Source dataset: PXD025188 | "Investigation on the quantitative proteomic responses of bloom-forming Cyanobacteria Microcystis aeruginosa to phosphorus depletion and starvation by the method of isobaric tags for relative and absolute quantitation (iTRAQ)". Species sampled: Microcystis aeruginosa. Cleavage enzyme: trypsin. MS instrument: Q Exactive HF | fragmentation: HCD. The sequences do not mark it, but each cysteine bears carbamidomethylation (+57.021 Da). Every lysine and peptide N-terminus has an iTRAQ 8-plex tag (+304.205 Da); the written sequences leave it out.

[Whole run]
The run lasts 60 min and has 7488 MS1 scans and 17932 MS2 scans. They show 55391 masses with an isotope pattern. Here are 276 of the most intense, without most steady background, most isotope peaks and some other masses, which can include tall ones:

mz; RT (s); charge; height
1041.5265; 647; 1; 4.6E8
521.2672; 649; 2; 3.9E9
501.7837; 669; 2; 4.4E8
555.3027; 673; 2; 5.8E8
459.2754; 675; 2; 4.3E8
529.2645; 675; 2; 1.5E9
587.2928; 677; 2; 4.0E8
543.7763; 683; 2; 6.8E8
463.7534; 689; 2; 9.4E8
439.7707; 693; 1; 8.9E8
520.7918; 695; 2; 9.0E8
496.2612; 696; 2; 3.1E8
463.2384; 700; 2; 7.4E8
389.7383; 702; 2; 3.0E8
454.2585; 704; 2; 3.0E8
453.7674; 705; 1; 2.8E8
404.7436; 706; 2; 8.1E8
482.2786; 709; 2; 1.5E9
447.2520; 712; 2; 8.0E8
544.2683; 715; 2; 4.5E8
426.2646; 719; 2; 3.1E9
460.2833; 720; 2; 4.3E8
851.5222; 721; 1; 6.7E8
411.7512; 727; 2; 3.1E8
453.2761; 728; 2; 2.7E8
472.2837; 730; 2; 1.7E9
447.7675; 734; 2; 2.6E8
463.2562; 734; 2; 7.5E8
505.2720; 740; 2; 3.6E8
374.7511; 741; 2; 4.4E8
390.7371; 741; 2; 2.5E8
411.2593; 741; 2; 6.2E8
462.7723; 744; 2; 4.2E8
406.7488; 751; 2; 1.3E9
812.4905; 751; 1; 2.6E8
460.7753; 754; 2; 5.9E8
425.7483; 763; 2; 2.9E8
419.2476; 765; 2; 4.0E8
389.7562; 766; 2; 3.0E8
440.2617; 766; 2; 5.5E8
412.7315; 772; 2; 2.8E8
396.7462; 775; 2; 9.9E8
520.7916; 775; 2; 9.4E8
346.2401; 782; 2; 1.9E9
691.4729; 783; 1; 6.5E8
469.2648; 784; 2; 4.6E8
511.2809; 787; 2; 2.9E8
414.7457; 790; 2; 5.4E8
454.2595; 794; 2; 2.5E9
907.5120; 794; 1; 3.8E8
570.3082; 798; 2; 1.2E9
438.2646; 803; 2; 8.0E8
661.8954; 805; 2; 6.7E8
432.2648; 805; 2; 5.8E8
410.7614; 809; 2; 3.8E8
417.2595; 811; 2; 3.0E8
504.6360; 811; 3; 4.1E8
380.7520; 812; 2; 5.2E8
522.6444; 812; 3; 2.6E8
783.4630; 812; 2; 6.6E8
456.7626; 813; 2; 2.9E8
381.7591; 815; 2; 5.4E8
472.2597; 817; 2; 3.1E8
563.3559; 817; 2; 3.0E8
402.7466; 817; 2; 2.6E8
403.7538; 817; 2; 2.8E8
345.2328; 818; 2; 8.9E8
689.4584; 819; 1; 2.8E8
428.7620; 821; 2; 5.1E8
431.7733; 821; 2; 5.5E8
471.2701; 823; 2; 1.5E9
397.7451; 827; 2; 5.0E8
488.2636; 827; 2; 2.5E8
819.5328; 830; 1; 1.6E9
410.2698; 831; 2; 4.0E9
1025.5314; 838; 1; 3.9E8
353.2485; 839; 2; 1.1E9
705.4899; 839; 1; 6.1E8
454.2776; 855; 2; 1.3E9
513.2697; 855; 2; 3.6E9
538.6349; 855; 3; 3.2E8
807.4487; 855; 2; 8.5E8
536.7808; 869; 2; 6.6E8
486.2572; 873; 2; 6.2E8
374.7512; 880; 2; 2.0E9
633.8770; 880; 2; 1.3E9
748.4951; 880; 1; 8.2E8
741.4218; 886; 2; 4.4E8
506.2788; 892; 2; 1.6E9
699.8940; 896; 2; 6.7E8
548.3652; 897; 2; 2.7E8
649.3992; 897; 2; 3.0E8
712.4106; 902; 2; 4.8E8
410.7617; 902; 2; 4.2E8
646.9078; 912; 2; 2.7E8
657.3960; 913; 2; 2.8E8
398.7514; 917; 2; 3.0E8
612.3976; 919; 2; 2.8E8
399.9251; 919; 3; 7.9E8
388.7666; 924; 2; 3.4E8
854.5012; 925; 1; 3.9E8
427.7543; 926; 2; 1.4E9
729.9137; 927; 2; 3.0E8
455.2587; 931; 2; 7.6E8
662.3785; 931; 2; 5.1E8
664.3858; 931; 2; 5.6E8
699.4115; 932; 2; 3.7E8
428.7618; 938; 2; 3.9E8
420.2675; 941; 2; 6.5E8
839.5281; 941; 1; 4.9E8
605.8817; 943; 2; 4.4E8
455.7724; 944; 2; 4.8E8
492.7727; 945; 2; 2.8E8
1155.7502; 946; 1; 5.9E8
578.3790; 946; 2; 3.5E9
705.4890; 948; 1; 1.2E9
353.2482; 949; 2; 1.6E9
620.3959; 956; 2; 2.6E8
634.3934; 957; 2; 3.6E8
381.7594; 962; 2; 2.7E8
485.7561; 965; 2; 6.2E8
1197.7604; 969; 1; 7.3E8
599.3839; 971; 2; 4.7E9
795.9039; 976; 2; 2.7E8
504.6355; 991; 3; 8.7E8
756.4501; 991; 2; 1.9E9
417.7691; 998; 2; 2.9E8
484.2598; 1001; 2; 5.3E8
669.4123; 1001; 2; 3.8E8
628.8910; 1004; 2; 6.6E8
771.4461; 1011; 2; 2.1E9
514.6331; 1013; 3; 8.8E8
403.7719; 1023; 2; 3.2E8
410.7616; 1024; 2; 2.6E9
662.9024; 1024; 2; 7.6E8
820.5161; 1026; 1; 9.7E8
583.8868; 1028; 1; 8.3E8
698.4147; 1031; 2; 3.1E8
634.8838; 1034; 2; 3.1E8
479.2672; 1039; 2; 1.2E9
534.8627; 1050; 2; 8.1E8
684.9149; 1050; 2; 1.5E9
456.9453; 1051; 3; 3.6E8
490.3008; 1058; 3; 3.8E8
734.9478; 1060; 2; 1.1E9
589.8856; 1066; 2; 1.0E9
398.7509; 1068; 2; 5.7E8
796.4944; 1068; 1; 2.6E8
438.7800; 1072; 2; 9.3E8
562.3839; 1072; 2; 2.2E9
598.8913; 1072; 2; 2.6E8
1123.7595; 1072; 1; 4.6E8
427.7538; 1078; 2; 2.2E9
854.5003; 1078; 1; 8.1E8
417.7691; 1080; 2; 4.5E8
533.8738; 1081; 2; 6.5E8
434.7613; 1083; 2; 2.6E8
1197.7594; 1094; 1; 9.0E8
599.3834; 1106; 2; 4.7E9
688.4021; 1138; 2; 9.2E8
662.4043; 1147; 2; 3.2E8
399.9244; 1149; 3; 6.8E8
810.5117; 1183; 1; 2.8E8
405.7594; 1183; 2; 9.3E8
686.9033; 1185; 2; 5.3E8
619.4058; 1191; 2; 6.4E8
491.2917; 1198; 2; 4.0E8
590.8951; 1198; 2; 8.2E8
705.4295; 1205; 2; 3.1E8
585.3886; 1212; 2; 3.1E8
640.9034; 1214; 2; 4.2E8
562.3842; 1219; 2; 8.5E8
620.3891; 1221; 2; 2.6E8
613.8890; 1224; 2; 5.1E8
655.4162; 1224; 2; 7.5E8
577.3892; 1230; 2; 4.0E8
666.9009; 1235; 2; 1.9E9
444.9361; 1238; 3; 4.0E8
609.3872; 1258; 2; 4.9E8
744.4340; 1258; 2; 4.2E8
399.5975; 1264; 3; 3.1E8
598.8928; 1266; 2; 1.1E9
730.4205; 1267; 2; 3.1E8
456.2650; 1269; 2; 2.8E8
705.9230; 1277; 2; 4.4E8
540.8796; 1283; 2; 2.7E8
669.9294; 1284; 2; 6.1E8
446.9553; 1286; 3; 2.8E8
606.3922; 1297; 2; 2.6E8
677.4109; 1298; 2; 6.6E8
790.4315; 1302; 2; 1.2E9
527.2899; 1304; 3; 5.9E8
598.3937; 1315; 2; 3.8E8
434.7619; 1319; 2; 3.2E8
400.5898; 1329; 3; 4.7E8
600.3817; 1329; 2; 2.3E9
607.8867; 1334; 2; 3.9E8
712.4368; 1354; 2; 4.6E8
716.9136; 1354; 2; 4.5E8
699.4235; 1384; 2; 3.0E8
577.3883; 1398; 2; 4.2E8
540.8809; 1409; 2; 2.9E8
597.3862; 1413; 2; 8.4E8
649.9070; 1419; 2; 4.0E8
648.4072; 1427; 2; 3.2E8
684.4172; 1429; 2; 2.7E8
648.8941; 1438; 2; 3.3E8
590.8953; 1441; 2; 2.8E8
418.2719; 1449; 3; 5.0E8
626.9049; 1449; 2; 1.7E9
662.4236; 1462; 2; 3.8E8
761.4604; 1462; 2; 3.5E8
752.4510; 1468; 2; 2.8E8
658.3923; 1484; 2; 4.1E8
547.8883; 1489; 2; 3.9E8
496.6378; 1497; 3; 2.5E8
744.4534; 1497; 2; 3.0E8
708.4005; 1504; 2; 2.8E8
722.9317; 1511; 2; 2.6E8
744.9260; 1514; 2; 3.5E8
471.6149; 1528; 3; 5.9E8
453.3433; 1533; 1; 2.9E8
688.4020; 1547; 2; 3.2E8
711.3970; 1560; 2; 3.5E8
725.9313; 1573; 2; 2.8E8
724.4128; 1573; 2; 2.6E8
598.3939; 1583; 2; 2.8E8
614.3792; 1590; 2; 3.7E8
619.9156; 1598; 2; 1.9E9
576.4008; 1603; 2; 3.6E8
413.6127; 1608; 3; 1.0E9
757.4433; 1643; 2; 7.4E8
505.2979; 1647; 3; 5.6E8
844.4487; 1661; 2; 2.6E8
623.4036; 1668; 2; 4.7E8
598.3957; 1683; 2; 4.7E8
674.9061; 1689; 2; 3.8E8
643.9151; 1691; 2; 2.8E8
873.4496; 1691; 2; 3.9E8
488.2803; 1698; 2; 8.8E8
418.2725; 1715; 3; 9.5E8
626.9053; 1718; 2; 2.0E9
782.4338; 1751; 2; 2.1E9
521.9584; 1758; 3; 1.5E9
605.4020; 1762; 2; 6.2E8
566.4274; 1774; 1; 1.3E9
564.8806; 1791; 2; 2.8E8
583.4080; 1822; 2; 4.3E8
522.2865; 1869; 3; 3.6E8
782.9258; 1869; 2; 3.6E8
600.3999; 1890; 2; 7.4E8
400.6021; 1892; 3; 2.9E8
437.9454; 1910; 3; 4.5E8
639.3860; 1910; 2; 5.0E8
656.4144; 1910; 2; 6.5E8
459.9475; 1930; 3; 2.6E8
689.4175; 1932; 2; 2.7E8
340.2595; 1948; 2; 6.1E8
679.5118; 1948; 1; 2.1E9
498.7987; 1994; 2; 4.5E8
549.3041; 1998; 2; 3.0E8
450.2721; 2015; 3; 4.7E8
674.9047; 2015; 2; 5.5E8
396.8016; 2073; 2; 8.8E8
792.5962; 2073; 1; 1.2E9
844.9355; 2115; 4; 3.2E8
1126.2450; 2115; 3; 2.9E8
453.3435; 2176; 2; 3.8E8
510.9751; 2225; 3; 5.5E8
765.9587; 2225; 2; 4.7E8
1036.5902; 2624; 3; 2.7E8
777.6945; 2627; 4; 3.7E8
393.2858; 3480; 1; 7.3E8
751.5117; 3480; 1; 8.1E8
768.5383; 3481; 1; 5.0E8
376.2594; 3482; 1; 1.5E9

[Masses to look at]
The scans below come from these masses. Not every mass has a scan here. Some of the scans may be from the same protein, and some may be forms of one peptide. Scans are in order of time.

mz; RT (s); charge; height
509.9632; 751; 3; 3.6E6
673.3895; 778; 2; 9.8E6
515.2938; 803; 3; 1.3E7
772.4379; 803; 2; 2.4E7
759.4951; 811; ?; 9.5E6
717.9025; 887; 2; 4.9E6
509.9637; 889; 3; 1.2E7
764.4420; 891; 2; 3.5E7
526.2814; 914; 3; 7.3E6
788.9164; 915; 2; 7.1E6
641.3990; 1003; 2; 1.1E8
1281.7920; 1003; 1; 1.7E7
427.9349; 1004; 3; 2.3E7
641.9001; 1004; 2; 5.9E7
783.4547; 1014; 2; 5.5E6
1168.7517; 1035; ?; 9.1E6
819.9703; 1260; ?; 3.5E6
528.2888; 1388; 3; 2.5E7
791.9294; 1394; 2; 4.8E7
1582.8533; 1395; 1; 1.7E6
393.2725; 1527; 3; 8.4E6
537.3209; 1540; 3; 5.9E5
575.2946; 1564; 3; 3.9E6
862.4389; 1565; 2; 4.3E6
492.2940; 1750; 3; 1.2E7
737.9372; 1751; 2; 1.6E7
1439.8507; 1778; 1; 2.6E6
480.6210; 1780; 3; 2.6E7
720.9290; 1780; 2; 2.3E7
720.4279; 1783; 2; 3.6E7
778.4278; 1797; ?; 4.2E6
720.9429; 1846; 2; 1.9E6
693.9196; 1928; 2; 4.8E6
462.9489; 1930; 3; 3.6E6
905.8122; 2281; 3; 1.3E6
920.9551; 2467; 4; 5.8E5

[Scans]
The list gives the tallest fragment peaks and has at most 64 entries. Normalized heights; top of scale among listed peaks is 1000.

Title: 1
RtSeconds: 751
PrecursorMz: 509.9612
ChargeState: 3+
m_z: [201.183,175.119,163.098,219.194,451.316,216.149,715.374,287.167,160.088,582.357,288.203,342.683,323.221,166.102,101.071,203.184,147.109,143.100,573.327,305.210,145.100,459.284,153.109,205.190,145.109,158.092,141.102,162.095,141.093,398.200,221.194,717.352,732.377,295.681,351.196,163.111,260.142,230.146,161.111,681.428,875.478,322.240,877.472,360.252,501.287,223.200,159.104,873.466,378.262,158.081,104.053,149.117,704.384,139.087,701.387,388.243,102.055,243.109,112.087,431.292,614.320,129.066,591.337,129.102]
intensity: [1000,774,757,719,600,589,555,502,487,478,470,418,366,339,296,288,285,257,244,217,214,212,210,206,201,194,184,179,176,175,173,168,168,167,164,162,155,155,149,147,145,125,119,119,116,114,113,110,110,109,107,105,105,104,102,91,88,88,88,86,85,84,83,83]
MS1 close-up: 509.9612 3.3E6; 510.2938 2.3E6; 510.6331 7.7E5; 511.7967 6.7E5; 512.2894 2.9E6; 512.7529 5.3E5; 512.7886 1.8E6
Top candidate: TANQQVMK (0.90)
From: Large ribosomal subunit protein bL20 (rplT, B0JSJ8)
Fragment assignments:
immonium Q: 101.071
immonium M: 104.053
tag ion: 305.210
a1: 378.262
y1: 451.316
b2-18: 459.284
b3-18: 573.327
y2: 582.357
b3: 591.337
y3: 681.428
b4-18: 701.387

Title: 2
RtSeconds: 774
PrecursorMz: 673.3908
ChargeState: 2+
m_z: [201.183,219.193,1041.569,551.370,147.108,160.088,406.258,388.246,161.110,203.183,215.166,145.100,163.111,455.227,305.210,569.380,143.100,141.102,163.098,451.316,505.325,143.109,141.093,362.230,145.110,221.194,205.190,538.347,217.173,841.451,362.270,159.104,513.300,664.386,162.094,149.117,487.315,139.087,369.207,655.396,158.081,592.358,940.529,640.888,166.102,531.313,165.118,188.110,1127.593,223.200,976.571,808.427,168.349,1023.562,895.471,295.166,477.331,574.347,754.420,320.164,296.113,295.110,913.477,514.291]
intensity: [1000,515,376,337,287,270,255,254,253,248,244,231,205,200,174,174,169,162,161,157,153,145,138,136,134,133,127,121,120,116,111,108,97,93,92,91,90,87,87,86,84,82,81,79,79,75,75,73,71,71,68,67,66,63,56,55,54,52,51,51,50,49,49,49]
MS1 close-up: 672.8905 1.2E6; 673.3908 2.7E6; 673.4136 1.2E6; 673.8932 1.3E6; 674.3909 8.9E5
Top candidate: TVSSESK (0.65)
From: Probable small ribosomal subunit protein cS23 (ycf65, B0JFF4), if the peptide is right
Fragment assignments:
tag ion: 305.210
b1: 406.258
y1: 451.316
a2: 477.331
b2-18: 487.315
b2: 505.325
y2: 538.347
b3-18: 574.347
b3: 592.358
parent-18^2+: 664.386
y4: 754.420
b5: 808.427
y5: 841.451

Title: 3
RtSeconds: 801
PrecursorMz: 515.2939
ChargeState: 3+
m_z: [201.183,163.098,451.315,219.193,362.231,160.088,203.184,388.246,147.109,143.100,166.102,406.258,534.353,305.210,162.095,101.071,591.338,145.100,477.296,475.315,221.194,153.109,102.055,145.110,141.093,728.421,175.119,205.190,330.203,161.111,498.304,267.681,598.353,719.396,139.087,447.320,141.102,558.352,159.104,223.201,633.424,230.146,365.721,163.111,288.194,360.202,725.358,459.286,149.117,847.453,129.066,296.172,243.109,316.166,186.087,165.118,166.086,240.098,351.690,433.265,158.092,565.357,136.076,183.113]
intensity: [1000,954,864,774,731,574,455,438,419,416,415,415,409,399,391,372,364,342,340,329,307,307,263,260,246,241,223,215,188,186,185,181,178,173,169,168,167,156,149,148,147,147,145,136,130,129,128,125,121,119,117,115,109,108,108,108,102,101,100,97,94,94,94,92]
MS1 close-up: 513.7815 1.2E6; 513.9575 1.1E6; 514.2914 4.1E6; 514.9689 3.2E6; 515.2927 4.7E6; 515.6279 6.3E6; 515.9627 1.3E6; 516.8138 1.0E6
Against scan 1, the neutral mass is about 16.00 Da heavier. Recurring here: that scan's b3 and y1. Shifted by that mass: that scan's y2 to 598.353.
Top candidate: TANQQVM[+15.9949]K (0.90)
From: Large ribosomal subunit protein bL20 (rplT, B0JSJ8)
Fragment assignments:
immonium Q: 101.071
tag ion: 305.210
b1: 406.258
y1: 451.315
b2-18: 459.286
b2: 477.296
y2-64: 534.353
b3: 591.338
y2: 598.353
y3-64: 633.424
b4: 719.396
b5: 847.453

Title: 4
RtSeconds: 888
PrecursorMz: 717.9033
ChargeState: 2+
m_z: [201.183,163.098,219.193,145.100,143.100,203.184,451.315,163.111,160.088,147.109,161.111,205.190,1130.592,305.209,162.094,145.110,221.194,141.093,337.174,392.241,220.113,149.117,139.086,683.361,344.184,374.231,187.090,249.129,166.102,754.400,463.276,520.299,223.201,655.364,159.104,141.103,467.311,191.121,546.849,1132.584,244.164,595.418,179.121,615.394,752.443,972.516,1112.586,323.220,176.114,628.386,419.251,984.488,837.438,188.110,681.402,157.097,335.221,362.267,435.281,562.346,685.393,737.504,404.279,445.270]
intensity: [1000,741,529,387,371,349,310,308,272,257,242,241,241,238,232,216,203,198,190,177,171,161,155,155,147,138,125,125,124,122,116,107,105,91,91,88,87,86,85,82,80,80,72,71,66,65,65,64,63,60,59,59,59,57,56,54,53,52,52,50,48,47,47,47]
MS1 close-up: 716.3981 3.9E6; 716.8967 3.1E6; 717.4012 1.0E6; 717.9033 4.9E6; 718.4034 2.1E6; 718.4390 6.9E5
Top candidate: no confident match

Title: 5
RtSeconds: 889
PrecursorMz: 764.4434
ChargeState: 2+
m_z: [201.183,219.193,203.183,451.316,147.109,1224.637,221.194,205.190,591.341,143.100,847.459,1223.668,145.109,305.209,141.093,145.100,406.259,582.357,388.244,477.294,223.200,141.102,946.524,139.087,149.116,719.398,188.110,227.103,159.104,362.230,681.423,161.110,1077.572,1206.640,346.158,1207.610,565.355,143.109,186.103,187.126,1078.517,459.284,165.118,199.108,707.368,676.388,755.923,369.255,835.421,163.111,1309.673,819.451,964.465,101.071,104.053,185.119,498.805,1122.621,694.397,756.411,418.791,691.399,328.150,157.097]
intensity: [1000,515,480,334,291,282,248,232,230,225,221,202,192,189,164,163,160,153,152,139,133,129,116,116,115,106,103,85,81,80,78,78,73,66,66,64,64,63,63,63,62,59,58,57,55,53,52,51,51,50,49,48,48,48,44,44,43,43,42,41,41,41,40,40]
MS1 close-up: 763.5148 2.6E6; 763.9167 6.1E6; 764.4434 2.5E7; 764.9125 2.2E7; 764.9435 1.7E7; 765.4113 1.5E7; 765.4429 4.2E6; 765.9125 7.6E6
The same neutral mass as scan 1, in a different charge state, but 2 min later. The peaks in common include that scan's b3, y1, y2 and y3.
Top candidate: TANQQVMK (0.99)
From: Large ribosomal subunit protein bL20 (rplT, B0JSJ8)
Fragment assignments:
immonium Q: 101.071
immonium M: 104.053
tag ion: 305.209
b1: 406.259
y1: 451.316
b2-18: 459.284
b2: 477.294
y2: 582.357
b3: 591.341
y3: 681.423
a4: 691.399
b4: 719.398
parent-17^2+: 755.923
b5: 847.459
b6: 946.524
b7: 1077.572
y7: 1122.621

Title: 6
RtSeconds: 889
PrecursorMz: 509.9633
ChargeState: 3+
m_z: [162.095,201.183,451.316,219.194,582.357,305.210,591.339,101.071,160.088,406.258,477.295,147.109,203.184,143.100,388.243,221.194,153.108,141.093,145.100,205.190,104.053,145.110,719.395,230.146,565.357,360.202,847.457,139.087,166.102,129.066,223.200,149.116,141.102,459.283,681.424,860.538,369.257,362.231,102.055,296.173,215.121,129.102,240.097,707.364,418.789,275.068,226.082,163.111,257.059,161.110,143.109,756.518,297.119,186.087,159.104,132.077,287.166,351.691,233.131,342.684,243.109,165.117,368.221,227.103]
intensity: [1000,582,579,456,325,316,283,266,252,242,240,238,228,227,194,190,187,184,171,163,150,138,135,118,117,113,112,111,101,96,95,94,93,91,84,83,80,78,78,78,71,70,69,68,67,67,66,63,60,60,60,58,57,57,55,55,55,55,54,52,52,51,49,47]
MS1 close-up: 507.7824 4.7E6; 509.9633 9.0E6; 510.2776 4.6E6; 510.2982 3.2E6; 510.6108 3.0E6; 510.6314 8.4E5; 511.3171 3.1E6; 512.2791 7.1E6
The same neutral mass as scan 5, in a different charge state and at about the same time. The peaks in common include scan 5's b1, b2, b3, b4, b5, y1, y2 and y3.
Top candidate: TANQQVMK (0.99)
From: Large ribosomal subunit protein bL20 (rplT, B0JSJ8)
Fragment assignments:
immonium Q: 101.071
immonium M: 104.053
tag ion: 305.210
b1: 406.258
y1: 451.316
b2-18: 459.283
b2: 477.295
y2: 582.357
b3: 591.339
y3: 681.424
b4: 719.395
b5: 847.457

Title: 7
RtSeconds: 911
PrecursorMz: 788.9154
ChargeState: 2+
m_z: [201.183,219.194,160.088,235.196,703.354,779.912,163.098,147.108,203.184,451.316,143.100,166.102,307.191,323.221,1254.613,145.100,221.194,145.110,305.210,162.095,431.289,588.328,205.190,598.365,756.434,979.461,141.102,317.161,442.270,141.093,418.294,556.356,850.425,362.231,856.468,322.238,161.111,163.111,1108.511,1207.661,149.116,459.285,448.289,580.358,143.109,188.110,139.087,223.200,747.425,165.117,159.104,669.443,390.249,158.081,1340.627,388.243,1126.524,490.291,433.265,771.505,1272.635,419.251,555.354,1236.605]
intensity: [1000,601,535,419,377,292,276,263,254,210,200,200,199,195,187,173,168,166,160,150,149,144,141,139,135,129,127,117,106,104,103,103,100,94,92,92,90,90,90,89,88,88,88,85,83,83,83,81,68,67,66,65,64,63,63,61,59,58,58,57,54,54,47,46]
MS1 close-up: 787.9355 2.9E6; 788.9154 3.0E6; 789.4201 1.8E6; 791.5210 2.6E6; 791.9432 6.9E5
Top candidate: TAEDFEEK (0.90)
From: Small ribosomal subunit protein uS14 (rpsN, B0JYC2)
Fragment assignments:
tag ion: 305.210
y1: 451.316
b2-18: 459.285
y2: 580.358
b3-18: 588.328
b4-18: 703.354
parent-18^2+: 779.912
b5-18: 850.425
y4: 856.468
b6-18: 979.461
b7-18: 1108.511
b7: 1126.524

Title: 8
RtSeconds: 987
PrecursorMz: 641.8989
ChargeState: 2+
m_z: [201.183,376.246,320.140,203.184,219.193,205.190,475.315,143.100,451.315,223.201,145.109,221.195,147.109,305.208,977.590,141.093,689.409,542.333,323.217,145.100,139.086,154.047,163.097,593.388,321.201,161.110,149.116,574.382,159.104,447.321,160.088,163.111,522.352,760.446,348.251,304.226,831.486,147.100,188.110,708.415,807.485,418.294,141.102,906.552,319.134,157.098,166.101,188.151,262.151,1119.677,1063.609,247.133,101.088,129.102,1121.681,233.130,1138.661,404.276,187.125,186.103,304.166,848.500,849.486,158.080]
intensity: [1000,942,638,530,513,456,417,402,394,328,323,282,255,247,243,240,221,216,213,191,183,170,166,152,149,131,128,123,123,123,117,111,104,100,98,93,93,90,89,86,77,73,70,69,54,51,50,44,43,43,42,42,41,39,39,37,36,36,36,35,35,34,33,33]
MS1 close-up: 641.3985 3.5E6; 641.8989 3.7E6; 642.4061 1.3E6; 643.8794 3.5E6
Top candidate: AVVDAAK isolated at M+1 (0.99)
From: Cell shape-determining protein MreB (mreB, B0JQ05)
Fragment assignments:
tag ion: 305.208
a1: 348.251
b1: 376.246
a2: 447.321
y1: 451.315
b2: 475.315
y2: 522.352
b3: 574.382
y3: 593.388
b4: 689.409
y4: 708.415
b5: 760.446
y5: 807.485
b6: 831.486
y6: 906.552

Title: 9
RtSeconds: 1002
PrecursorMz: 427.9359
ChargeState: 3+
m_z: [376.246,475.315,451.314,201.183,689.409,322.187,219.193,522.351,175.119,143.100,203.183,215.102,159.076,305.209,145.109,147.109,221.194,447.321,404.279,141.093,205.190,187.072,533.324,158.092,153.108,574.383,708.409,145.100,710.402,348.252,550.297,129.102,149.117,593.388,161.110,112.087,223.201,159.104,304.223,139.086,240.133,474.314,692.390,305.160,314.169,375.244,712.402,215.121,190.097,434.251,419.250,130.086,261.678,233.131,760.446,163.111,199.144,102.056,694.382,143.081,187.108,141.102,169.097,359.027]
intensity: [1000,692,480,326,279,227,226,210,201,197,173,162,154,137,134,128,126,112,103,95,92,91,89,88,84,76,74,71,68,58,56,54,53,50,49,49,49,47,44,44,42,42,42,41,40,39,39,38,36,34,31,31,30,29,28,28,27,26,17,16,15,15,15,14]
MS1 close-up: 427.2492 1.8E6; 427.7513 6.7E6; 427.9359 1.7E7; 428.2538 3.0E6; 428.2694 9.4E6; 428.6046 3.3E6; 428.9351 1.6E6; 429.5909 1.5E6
Top candidate: AVVDAAK (0.99)
From: Cell shape-determining protein MreB (mreB, B0JQ05)
Fragment assignments:
internal AA: 143.081
internal DA-28: 159.076
internal DA: 187.072
internal VD-28: 187.108
internal VV: 199.144
internal VD: 215.102
y2^2+: 261.678
tag ion: 305.209
internal VVD: 314.169
a1: 348.252
b1: 376.246
a2: 447.321
y1: 451.314
b2: 475.315
y2: 522.351
b3: 574.383
y3: 593.388
b4: 689.409
y4: 708.409
b5: 760.446

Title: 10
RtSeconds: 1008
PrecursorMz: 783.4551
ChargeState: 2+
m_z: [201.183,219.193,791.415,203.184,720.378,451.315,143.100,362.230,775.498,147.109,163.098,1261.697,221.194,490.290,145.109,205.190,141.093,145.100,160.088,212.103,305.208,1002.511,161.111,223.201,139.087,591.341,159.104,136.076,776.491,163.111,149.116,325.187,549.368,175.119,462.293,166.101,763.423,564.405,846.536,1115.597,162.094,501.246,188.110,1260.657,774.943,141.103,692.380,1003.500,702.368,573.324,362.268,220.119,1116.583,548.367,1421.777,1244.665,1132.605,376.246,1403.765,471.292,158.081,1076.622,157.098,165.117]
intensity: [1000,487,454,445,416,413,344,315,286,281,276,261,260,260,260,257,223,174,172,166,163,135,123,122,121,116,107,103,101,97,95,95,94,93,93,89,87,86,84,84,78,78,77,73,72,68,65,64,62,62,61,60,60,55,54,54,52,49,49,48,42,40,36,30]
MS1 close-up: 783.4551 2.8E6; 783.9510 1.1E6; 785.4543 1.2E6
Top candidate: GQTEAPNLK (0.99)
From: Probable ribonuclease D (MAE_26030, B0JIC7)
Fragment assignments:
internal PNL: 325.187
b1: 362.230
y1: 451.315
a2: 462.293
b2: 490.290
y2: 564.405
b3-18: 573.324
b3: 591.341
a4: 692.380
b4-18: 702.368
b4: 720.378
a5: 763.423
parent-17^2+: 774.943
y4: 775.498
b5: 791.415
y5: 846.536
b7: 1002.511
y7: 1076.622
b8: 1115.597

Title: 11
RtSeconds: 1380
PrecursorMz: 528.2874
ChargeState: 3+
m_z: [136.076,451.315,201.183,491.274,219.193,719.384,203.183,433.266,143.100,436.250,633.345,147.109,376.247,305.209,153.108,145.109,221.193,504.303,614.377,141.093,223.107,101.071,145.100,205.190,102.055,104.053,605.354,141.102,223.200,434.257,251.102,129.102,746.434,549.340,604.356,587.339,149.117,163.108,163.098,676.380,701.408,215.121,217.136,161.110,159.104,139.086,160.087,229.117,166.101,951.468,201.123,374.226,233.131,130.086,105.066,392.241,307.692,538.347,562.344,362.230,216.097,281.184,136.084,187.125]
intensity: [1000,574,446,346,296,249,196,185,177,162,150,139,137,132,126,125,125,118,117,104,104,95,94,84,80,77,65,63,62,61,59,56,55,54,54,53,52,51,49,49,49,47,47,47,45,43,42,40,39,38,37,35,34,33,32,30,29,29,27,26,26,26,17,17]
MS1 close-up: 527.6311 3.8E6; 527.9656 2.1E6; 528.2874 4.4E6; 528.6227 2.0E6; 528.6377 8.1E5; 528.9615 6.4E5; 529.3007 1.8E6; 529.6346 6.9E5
Top candidate: ADIDYSYK (0.99)
From: Small ribosomal subunit protein uS3 (rpsC, B0JHZ7)
Fragment assignments:
immonium Y: 136.076
tag ion: 305.209
y2^2+: 307.692
b1: 376.247
y1: 451.315
b2: 491.274
b3: 604.356
y2: 614.377
y3: 701.408
b4: 719.384
b6-18: 951.468

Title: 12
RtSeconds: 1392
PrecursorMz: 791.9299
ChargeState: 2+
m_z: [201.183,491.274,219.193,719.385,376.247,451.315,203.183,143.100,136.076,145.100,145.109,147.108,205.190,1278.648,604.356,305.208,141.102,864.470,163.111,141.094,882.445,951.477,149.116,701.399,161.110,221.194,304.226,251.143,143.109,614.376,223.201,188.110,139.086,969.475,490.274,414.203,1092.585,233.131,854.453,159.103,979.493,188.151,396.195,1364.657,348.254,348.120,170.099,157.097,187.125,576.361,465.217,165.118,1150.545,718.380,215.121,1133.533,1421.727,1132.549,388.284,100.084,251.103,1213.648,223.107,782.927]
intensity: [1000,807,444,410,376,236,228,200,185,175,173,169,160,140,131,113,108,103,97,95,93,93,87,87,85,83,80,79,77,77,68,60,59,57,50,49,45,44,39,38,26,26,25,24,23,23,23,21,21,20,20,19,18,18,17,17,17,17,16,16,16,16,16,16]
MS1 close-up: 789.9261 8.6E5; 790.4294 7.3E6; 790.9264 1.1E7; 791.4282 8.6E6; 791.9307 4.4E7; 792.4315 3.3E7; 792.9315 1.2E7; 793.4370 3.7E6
Same neutral mass as scan 11, in a different charge state and at about the same time. Shared peaks include that scan's b1, b2, b3, b4, y1 and y2.
Top candidate: ADIDYSYK (0.99)
From: Small ribosomal subunit protein uS3 (rpsC, B0JHZ7)
Fragment assignments:
immonium Y: 136.076
tag ion: 305.208
a1: 348.254
b1: 376.247
y1: 451.315
b2: 491.274
a3: 576.361
b3: 604.356
y2: 614.376
b4: 719.385
parent-18^2+: 782.927
a5: 854.453
y4: 864.470
b5: 882.445
b6: 969.475
y5: 979.493
y6: 1092.585

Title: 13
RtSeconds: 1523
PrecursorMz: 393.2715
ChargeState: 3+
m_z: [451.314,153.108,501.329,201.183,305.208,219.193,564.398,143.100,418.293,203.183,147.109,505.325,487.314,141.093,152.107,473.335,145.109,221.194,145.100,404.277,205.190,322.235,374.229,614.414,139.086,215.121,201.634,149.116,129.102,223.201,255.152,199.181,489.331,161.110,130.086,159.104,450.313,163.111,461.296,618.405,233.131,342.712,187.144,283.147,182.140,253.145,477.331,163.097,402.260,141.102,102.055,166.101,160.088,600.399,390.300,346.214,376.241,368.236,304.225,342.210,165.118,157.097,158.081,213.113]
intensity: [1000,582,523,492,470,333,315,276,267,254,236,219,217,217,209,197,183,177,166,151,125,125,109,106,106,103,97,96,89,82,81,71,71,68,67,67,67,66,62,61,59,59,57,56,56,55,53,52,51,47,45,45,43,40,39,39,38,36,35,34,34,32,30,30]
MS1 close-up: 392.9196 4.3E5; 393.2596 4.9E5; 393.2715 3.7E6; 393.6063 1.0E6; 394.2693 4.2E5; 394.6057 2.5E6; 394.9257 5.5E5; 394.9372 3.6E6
Top candidate: none found

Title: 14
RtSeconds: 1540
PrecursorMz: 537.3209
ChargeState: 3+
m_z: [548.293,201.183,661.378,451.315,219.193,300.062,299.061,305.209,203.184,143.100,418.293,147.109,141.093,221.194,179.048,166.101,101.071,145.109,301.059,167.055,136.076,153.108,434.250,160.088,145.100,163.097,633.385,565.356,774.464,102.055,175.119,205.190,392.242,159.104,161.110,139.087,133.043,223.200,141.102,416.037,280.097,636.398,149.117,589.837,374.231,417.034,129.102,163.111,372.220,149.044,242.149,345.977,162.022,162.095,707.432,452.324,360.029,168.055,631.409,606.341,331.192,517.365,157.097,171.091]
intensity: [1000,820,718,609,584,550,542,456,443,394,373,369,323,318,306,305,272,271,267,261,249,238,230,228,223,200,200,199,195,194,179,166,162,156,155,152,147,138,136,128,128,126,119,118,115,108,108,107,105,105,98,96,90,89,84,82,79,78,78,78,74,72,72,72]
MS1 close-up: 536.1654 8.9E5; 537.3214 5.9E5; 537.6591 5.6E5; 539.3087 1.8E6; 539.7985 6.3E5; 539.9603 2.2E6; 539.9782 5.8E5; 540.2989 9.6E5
Top candidate: ENILQAANK isolated at M+1 (0.98)
From: ATP-dependent DNA helicase (pcrA, B0JUH2)
Fragment assignments:
immonium Q: 101.071
immonium E: 102.055
tag ion: 305.209
b1: 434.250
y1: 451.315
b2: 548.293
y2: 565.356
a3: 633.385
y3: 636.398
b3: 661.378
y4: 707.432
b4: 774.464

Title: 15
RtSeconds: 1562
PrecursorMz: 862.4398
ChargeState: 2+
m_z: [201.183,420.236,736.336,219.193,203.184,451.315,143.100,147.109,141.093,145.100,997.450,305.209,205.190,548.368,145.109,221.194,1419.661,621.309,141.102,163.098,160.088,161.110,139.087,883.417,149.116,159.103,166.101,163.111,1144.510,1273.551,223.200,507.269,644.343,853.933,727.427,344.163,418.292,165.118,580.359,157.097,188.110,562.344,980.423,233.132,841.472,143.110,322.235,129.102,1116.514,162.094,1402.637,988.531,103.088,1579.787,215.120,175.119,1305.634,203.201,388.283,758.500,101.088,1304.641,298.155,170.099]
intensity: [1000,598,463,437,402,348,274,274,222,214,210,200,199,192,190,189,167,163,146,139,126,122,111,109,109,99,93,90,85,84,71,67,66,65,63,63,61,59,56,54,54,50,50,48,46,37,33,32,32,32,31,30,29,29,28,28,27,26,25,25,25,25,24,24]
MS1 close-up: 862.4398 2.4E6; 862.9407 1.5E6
Top candidate: DSNDFNFEK (0.99)
From: Protein kinase domain-containing protein (MAE_48840, B0JVW3)
Fragment assignments:
tag ion: 305.209
b1: 420.236
y1: 451.315
b2: 507.269
y2-18: 562.344
y2: 580.359
b3: 621.309
y3: 727.427
b4: 736.336
y4: 841.472
parent-17^2+: 853.933
b5: 883.417
b6-17: 980.423
y5: 988.531
b6: 997.450
a7: 1116.514
b7: 1144.510
b8: 1273.551
y8: 1304.641
y8 isotope: 1305.634

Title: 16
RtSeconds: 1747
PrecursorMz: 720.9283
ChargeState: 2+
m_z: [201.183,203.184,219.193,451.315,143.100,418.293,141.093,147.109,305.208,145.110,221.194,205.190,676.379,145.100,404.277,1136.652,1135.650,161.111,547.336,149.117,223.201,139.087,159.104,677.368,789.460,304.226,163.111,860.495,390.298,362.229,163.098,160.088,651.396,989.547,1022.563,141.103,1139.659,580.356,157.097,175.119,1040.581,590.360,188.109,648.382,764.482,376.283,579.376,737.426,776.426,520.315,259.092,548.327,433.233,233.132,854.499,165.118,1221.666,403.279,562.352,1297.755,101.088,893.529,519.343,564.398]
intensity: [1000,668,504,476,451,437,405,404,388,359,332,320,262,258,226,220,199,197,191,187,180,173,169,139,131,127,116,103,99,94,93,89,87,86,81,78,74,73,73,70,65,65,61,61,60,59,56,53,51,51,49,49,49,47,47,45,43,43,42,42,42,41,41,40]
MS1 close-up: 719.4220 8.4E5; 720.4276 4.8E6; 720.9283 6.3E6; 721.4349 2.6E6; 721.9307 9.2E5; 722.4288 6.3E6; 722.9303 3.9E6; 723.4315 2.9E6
Top candidate: IEELAEK isolated at M+1 (0.99)
From: Citrate synthase (MAE_05230, B0JP34)
Fragment assignments:
tag ion: 305.208
a1: 390.298
b1: 418.293
y1: 451.315
a2: 519.343
b2: 547.336
y2-18: 562.352
y2: 580.356
a3: 648.382
y3: 651.396
b3: 676.379
y4: 764.482
b4: 789.460
b5: 860.495
y5: 893.529
b6: 989.547
y6: 1022.563

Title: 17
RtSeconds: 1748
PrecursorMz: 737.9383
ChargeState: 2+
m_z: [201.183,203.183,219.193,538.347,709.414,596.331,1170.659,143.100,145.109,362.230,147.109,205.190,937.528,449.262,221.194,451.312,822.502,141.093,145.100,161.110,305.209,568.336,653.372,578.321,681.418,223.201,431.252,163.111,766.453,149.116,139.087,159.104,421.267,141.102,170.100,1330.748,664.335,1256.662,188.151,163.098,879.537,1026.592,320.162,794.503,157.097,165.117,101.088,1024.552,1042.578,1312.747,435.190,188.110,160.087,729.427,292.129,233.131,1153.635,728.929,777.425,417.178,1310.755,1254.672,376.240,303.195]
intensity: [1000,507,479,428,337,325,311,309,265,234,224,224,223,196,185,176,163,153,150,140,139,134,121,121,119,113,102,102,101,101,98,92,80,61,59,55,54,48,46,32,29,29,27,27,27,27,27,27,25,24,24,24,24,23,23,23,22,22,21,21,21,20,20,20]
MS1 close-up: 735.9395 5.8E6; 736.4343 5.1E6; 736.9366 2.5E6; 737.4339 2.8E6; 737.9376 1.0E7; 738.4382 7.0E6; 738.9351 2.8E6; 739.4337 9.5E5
Top candidate: GSFLLDSK (0.98)
From: Uncharacterized protein (MAE_47320, B0JUV6)
Fragment assignments:
tag ion: 305.209
b1: 362.230
a2: 421.267
b2-18: 431.252
b2: 449.262
y1: 451.312
y2: 538.347
a3: 568.336
b3-18: 578.321
b3: 596.331
y3: 653.372
a4: 681.418
b4: 709.414
parent-18^2+: 728.929
parent-17^2+: 729.427
y4: 766.453
a5: 794.503
b5: 822.502
y5: 879.537
b6: 937.528
b7: 1024.552
y6: 1026.592

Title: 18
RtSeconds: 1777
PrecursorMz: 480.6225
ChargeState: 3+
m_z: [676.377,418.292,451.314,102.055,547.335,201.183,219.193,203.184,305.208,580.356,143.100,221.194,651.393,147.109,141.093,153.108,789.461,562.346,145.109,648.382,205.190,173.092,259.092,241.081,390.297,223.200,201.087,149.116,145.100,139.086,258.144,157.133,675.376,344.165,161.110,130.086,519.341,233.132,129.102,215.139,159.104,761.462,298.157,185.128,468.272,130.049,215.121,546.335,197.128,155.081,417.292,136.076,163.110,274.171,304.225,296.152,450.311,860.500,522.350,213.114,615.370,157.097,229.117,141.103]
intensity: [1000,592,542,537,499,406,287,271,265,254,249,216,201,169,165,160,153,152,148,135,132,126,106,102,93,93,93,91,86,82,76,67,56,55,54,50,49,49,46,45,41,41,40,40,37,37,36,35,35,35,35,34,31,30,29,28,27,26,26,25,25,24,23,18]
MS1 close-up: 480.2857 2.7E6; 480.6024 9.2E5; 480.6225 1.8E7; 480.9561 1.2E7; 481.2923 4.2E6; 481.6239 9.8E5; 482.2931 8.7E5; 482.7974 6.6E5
Top candidate: IEELAEK (0.95)
From: Citrate synthase (MAE_05230, B0JP34)
Fragment assignments:
immonium E: 102.055
internal LA-28: 157.133
internal AE-28: 173.092
internal LA: 185.128
internal AE: 201.087
internal EE-18: 241.081
internal EE: 259.092
tag ion: 305.208
a1: 390.297
b1: 418.292
y1: 451.314
a2: 519.341
b2: 547.335
y2-18: 562.346
y2: 580.356
a3: 648.382
y3: 651.393
b3: 676.377
a4: 761.462
b4: 789.461
b5: 860.500

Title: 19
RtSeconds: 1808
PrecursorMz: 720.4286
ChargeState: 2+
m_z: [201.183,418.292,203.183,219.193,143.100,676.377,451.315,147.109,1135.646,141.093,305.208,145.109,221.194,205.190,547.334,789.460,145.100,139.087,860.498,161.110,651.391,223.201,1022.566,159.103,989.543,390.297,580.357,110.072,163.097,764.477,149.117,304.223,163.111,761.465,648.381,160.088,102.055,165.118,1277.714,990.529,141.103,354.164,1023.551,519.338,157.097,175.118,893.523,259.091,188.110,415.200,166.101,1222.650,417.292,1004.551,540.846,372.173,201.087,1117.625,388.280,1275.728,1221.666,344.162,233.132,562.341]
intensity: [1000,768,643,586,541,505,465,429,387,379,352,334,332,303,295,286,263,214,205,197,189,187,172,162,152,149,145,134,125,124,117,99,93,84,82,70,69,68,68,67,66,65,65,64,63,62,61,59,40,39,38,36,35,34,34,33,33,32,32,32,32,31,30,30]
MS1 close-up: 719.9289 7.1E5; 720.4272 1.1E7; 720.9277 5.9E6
Same neutral mass as scan 18, in a different charge state. Recurring here: that scan's b1, b2, b3, b4, b5, y1, y2 and y3.
Top candidate: IEELAEK (0.95)
From: Citrate synthase (MAE_05230, B0JP34)
Fragment assignments:
immonium E: 102.055
tag ion: 305.208
internal EEL-18: 354.164
internal EEL: 372.173
a1: 390.297
b1: 418.292
y1: 451.315
a2: 519.338
b2: 547.334
y2-18: 562.341
y2: 580.357
a3: 648.381
y3: 651.391
b3: 676.377
a4: 761.465
y4: 764.477
b4: 789.460
b5: 860.498
y5: 893.523
b6: 989.543
y6-18: 1004.551
y6: 1022.566

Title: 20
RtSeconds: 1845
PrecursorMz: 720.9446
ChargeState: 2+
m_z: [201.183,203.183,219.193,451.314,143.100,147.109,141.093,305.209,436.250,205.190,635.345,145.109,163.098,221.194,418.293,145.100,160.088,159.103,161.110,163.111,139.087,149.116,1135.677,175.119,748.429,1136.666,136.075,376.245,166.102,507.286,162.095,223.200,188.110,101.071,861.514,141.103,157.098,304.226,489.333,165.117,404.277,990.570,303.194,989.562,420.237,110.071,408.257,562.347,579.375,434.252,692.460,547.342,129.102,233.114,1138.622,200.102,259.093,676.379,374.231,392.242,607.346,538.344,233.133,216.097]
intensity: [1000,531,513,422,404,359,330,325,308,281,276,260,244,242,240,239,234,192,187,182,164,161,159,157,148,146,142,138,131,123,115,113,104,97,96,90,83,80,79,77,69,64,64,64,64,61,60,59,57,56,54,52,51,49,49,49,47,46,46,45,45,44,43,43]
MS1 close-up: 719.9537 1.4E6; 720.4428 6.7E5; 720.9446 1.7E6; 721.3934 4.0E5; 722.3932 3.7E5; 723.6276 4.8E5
Top candidate: MAQILQK isolated at M+1 (0.99)
From: Alanine--tRNA ligase (alaS, B0JI84)
Fragment assignments:
immonium Q: 101.071
tag ion: 305.209
a1: 408.257
b1: 436.250
y1: 451.314
b2: 507.286
y2-17: 562.347
y2: 579.375
a3: 607.346
b3: 635.345
y3: 692.460
b4: 748.429
b5: 861.514
b6: 989.562
b6 isotope: 990.570

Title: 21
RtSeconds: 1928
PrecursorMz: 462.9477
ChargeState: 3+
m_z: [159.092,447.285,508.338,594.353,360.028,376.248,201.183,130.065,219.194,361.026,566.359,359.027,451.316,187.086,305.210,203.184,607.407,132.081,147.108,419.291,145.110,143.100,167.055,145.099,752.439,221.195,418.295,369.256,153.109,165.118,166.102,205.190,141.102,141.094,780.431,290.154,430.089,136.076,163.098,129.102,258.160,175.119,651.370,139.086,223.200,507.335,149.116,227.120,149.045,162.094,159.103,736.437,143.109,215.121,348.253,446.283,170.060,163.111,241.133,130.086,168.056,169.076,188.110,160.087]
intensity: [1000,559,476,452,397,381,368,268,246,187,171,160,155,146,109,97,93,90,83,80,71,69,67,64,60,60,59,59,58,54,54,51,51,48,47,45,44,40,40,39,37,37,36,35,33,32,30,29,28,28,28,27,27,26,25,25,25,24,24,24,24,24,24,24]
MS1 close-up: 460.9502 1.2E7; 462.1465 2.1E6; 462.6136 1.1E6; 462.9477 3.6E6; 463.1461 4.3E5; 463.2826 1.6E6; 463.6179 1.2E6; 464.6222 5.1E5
Top candidate: AAFWVGK (0.85)
From: Lytic transglycosylase catalytic (MAE_31350, B0JL18)
Fragment assignments:
immonium W: 159.092
tag ion: 305.210
a1: 348.253
b1: 376.248
a2: 419.291
b2: 447.285
y1: 451.316
y2: 508.338
a3: 566.359
b3: 594.353
y3: 607.407
a4: 752.439
b4: 780.431

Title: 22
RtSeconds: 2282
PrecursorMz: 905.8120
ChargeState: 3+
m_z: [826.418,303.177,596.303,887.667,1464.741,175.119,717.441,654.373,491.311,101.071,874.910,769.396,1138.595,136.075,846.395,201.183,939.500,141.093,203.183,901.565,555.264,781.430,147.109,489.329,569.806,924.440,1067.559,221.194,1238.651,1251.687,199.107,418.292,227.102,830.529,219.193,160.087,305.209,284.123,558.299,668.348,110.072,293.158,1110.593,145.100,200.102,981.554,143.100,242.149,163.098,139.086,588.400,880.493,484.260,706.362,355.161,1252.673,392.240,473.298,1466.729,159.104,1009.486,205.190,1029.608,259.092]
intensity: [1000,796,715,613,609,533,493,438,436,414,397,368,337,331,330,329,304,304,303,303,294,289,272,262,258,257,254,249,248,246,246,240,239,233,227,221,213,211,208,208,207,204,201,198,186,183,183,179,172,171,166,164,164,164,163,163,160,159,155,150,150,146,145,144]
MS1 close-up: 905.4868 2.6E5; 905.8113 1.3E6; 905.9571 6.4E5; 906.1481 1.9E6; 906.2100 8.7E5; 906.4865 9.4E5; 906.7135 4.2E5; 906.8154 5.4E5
Top candidate: SVYN[+0.9840]GLQALPEGAETVLIHDGAR (0.99)
From: 2-C-methyl-D-erythritol 4-phosphate cytidylyltransferase (ispD, B0JUF7)
Fragment assignments:
immonium Q: 101.071
immonium H: 110.072
immonium Y: 136.075
y1: 175.119
internal PE-28: 199.107
internal QA: 200.102
internal PE: 227.102
internal LQ: 242.149
internal PEG: 284.123
y3: 303.177
internal PEGA: 355.161
b1: 392.240
b2-18: 473.298
b2: 491.311
y5: 555.264
b3: 654.373
y6: 668.348
b4: 769.396
y7: 781.430
b5: 826.418
y8: 880.493
b6: 939.500
y9: 981.554
b7: 1067.559
y10: 1110.593
b8: 1138.595
y12: 1238.651
b9: 1251.687
y14: 1464.741

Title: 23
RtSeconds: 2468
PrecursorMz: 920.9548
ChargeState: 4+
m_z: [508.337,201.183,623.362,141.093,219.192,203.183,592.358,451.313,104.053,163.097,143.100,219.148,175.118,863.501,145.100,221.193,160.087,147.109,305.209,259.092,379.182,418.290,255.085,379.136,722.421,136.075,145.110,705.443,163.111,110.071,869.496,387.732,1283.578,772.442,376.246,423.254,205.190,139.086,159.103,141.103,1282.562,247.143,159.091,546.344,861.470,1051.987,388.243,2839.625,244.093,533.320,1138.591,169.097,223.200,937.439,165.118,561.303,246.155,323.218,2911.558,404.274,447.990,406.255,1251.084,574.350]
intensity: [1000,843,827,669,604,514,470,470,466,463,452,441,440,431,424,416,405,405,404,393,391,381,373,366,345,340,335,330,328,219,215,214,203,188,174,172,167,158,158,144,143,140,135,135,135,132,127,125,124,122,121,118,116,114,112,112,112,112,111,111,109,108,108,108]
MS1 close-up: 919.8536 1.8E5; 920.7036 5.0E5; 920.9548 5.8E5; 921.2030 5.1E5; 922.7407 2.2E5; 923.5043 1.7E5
Top candidate: TSVISAMSGVDGMCRPM[+15.9949]GYQDFVFVDGK isolated at M+2 (0.45); or TSVISAMSGVDGM[+15.9949]CRPMGYQDFVFVDGK isolated at M+2 (0.40)
The peaks do not settle the modification site.
From: DUF4377 domain-containing protein (MAE_23900, B0JH60)
Fragment assignments for the leading candidate:
immonium M: 104.053
immonium Y: 136.075
y2-17^2+: 246.155
tag ion: 305.209
b1: 406.255
y1: 451.313
y2: 508.337
b3-18: 574.350
b3: 592.358
y3: 623.362
b4: 705.443
y4: 722.421
b6: 863.501
y5: 869.496
b9: 1138.591
b21^2+: 1282.562

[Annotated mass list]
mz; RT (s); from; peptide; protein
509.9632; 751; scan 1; TANQQVMK; rplT
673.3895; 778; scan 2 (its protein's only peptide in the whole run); TVSSESK (uncertain); ycf65, if the peptide is right (rests on one peptide)
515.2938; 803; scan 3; TANQQVM[+15.9949]K; rplT
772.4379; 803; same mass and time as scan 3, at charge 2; TANQQVM[+15.9949]K; rplT
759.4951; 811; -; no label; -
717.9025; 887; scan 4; no label; -
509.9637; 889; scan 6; TANQQVMK; rplT
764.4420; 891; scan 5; TANQQVMK; rplT
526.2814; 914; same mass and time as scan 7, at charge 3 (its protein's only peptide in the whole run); TAEDFEEK; rpsN (rests on one peptide)
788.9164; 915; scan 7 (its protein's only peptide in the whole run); TAEDFEEK; rpsN (rests on one peptide)
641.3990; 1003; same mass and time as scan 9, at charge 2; AVVDAAK; mreB
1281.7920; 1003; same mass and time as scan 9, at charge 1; AVVDAAK; mreB
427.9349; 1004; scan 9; AVVDAAK; mreB
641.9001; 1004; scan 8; AVVDAAK isolated at M+1; mreB
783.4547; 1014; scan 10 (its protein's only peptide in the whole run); GQTEAPNLK; Probable ribonuclease D (B0JIC7) (rests on one peptide)
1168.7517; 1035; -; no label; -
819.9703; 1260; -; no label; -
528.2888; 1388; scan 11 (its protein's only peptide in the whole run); ADIDYSYK; rpsC (rests on one peptide)
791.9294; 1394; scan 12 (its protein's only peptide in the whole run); ADIDYSYK; rpsC (rests on one peptide)
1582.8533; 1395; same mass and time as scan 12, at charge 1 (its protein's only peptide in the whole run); ADIDYSYK; rpsC (rests on one peptide)
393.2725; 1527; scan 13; no label; -
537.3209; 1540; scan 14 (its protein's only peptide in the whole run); ENILQAANK isolated at M+1; pcrA (rests on one peptide)
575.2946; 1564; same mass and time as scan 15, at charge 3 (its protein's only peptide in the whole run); DSNDFNFEK; Protein kinase domain-containing protein (B0JVW3) (rests on one peptide)
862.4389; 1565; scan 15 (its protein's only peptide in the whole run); DSNDFNFEK; Protein kinase domain-containing protein (B0JVW3) (rests on one peptide)
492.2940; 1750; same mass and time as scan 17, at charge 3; GSFLLDSK; Uncharacterized protein (B0JUV6)
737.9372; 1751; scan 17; GSFLLDSK; Uncharacterized protein (B0JUV6)
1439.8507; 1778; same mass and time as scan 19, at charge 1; IEELAEK; Citrate synthase (B0JP34)
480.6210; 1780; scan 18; IEELAEK; Citrate synthase (B0JP34)
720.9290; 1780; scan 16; IEELAEK isolated at M+1; Citrate synthase (B0JP34)
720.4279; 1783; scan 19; IEELAEK; Citrate synthase (B0JP34)
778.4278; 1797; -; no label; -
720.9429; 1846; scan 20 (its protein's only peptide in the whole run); MAQILQK isolated at M+1; alaS (rests on one peptide)
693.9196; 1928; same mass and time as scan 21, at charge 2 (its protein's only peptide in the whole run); AAFWVGK; Lytic transglycosylase catalytic (B0JL18) (rests on one peptide)
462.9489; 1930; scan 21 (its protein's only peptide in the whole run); AAFWVGK; Lytic transglycosylase catalytic (B0JL18) (rests on one peptide)
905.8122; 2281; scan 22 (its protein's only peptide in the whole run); SVYN[+0.9840]GLQALPEGAETVLIHDGAR; ispD (rests on one peptide)
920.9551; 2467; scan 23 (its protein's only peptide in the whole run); TSVISAMSGVDGMCRPM[+15.9949]GYQDFVFVDGK isolated at M+2 (site uncertain); DUF4377 domain-containing protein (B0JH60) (rests on one peptide)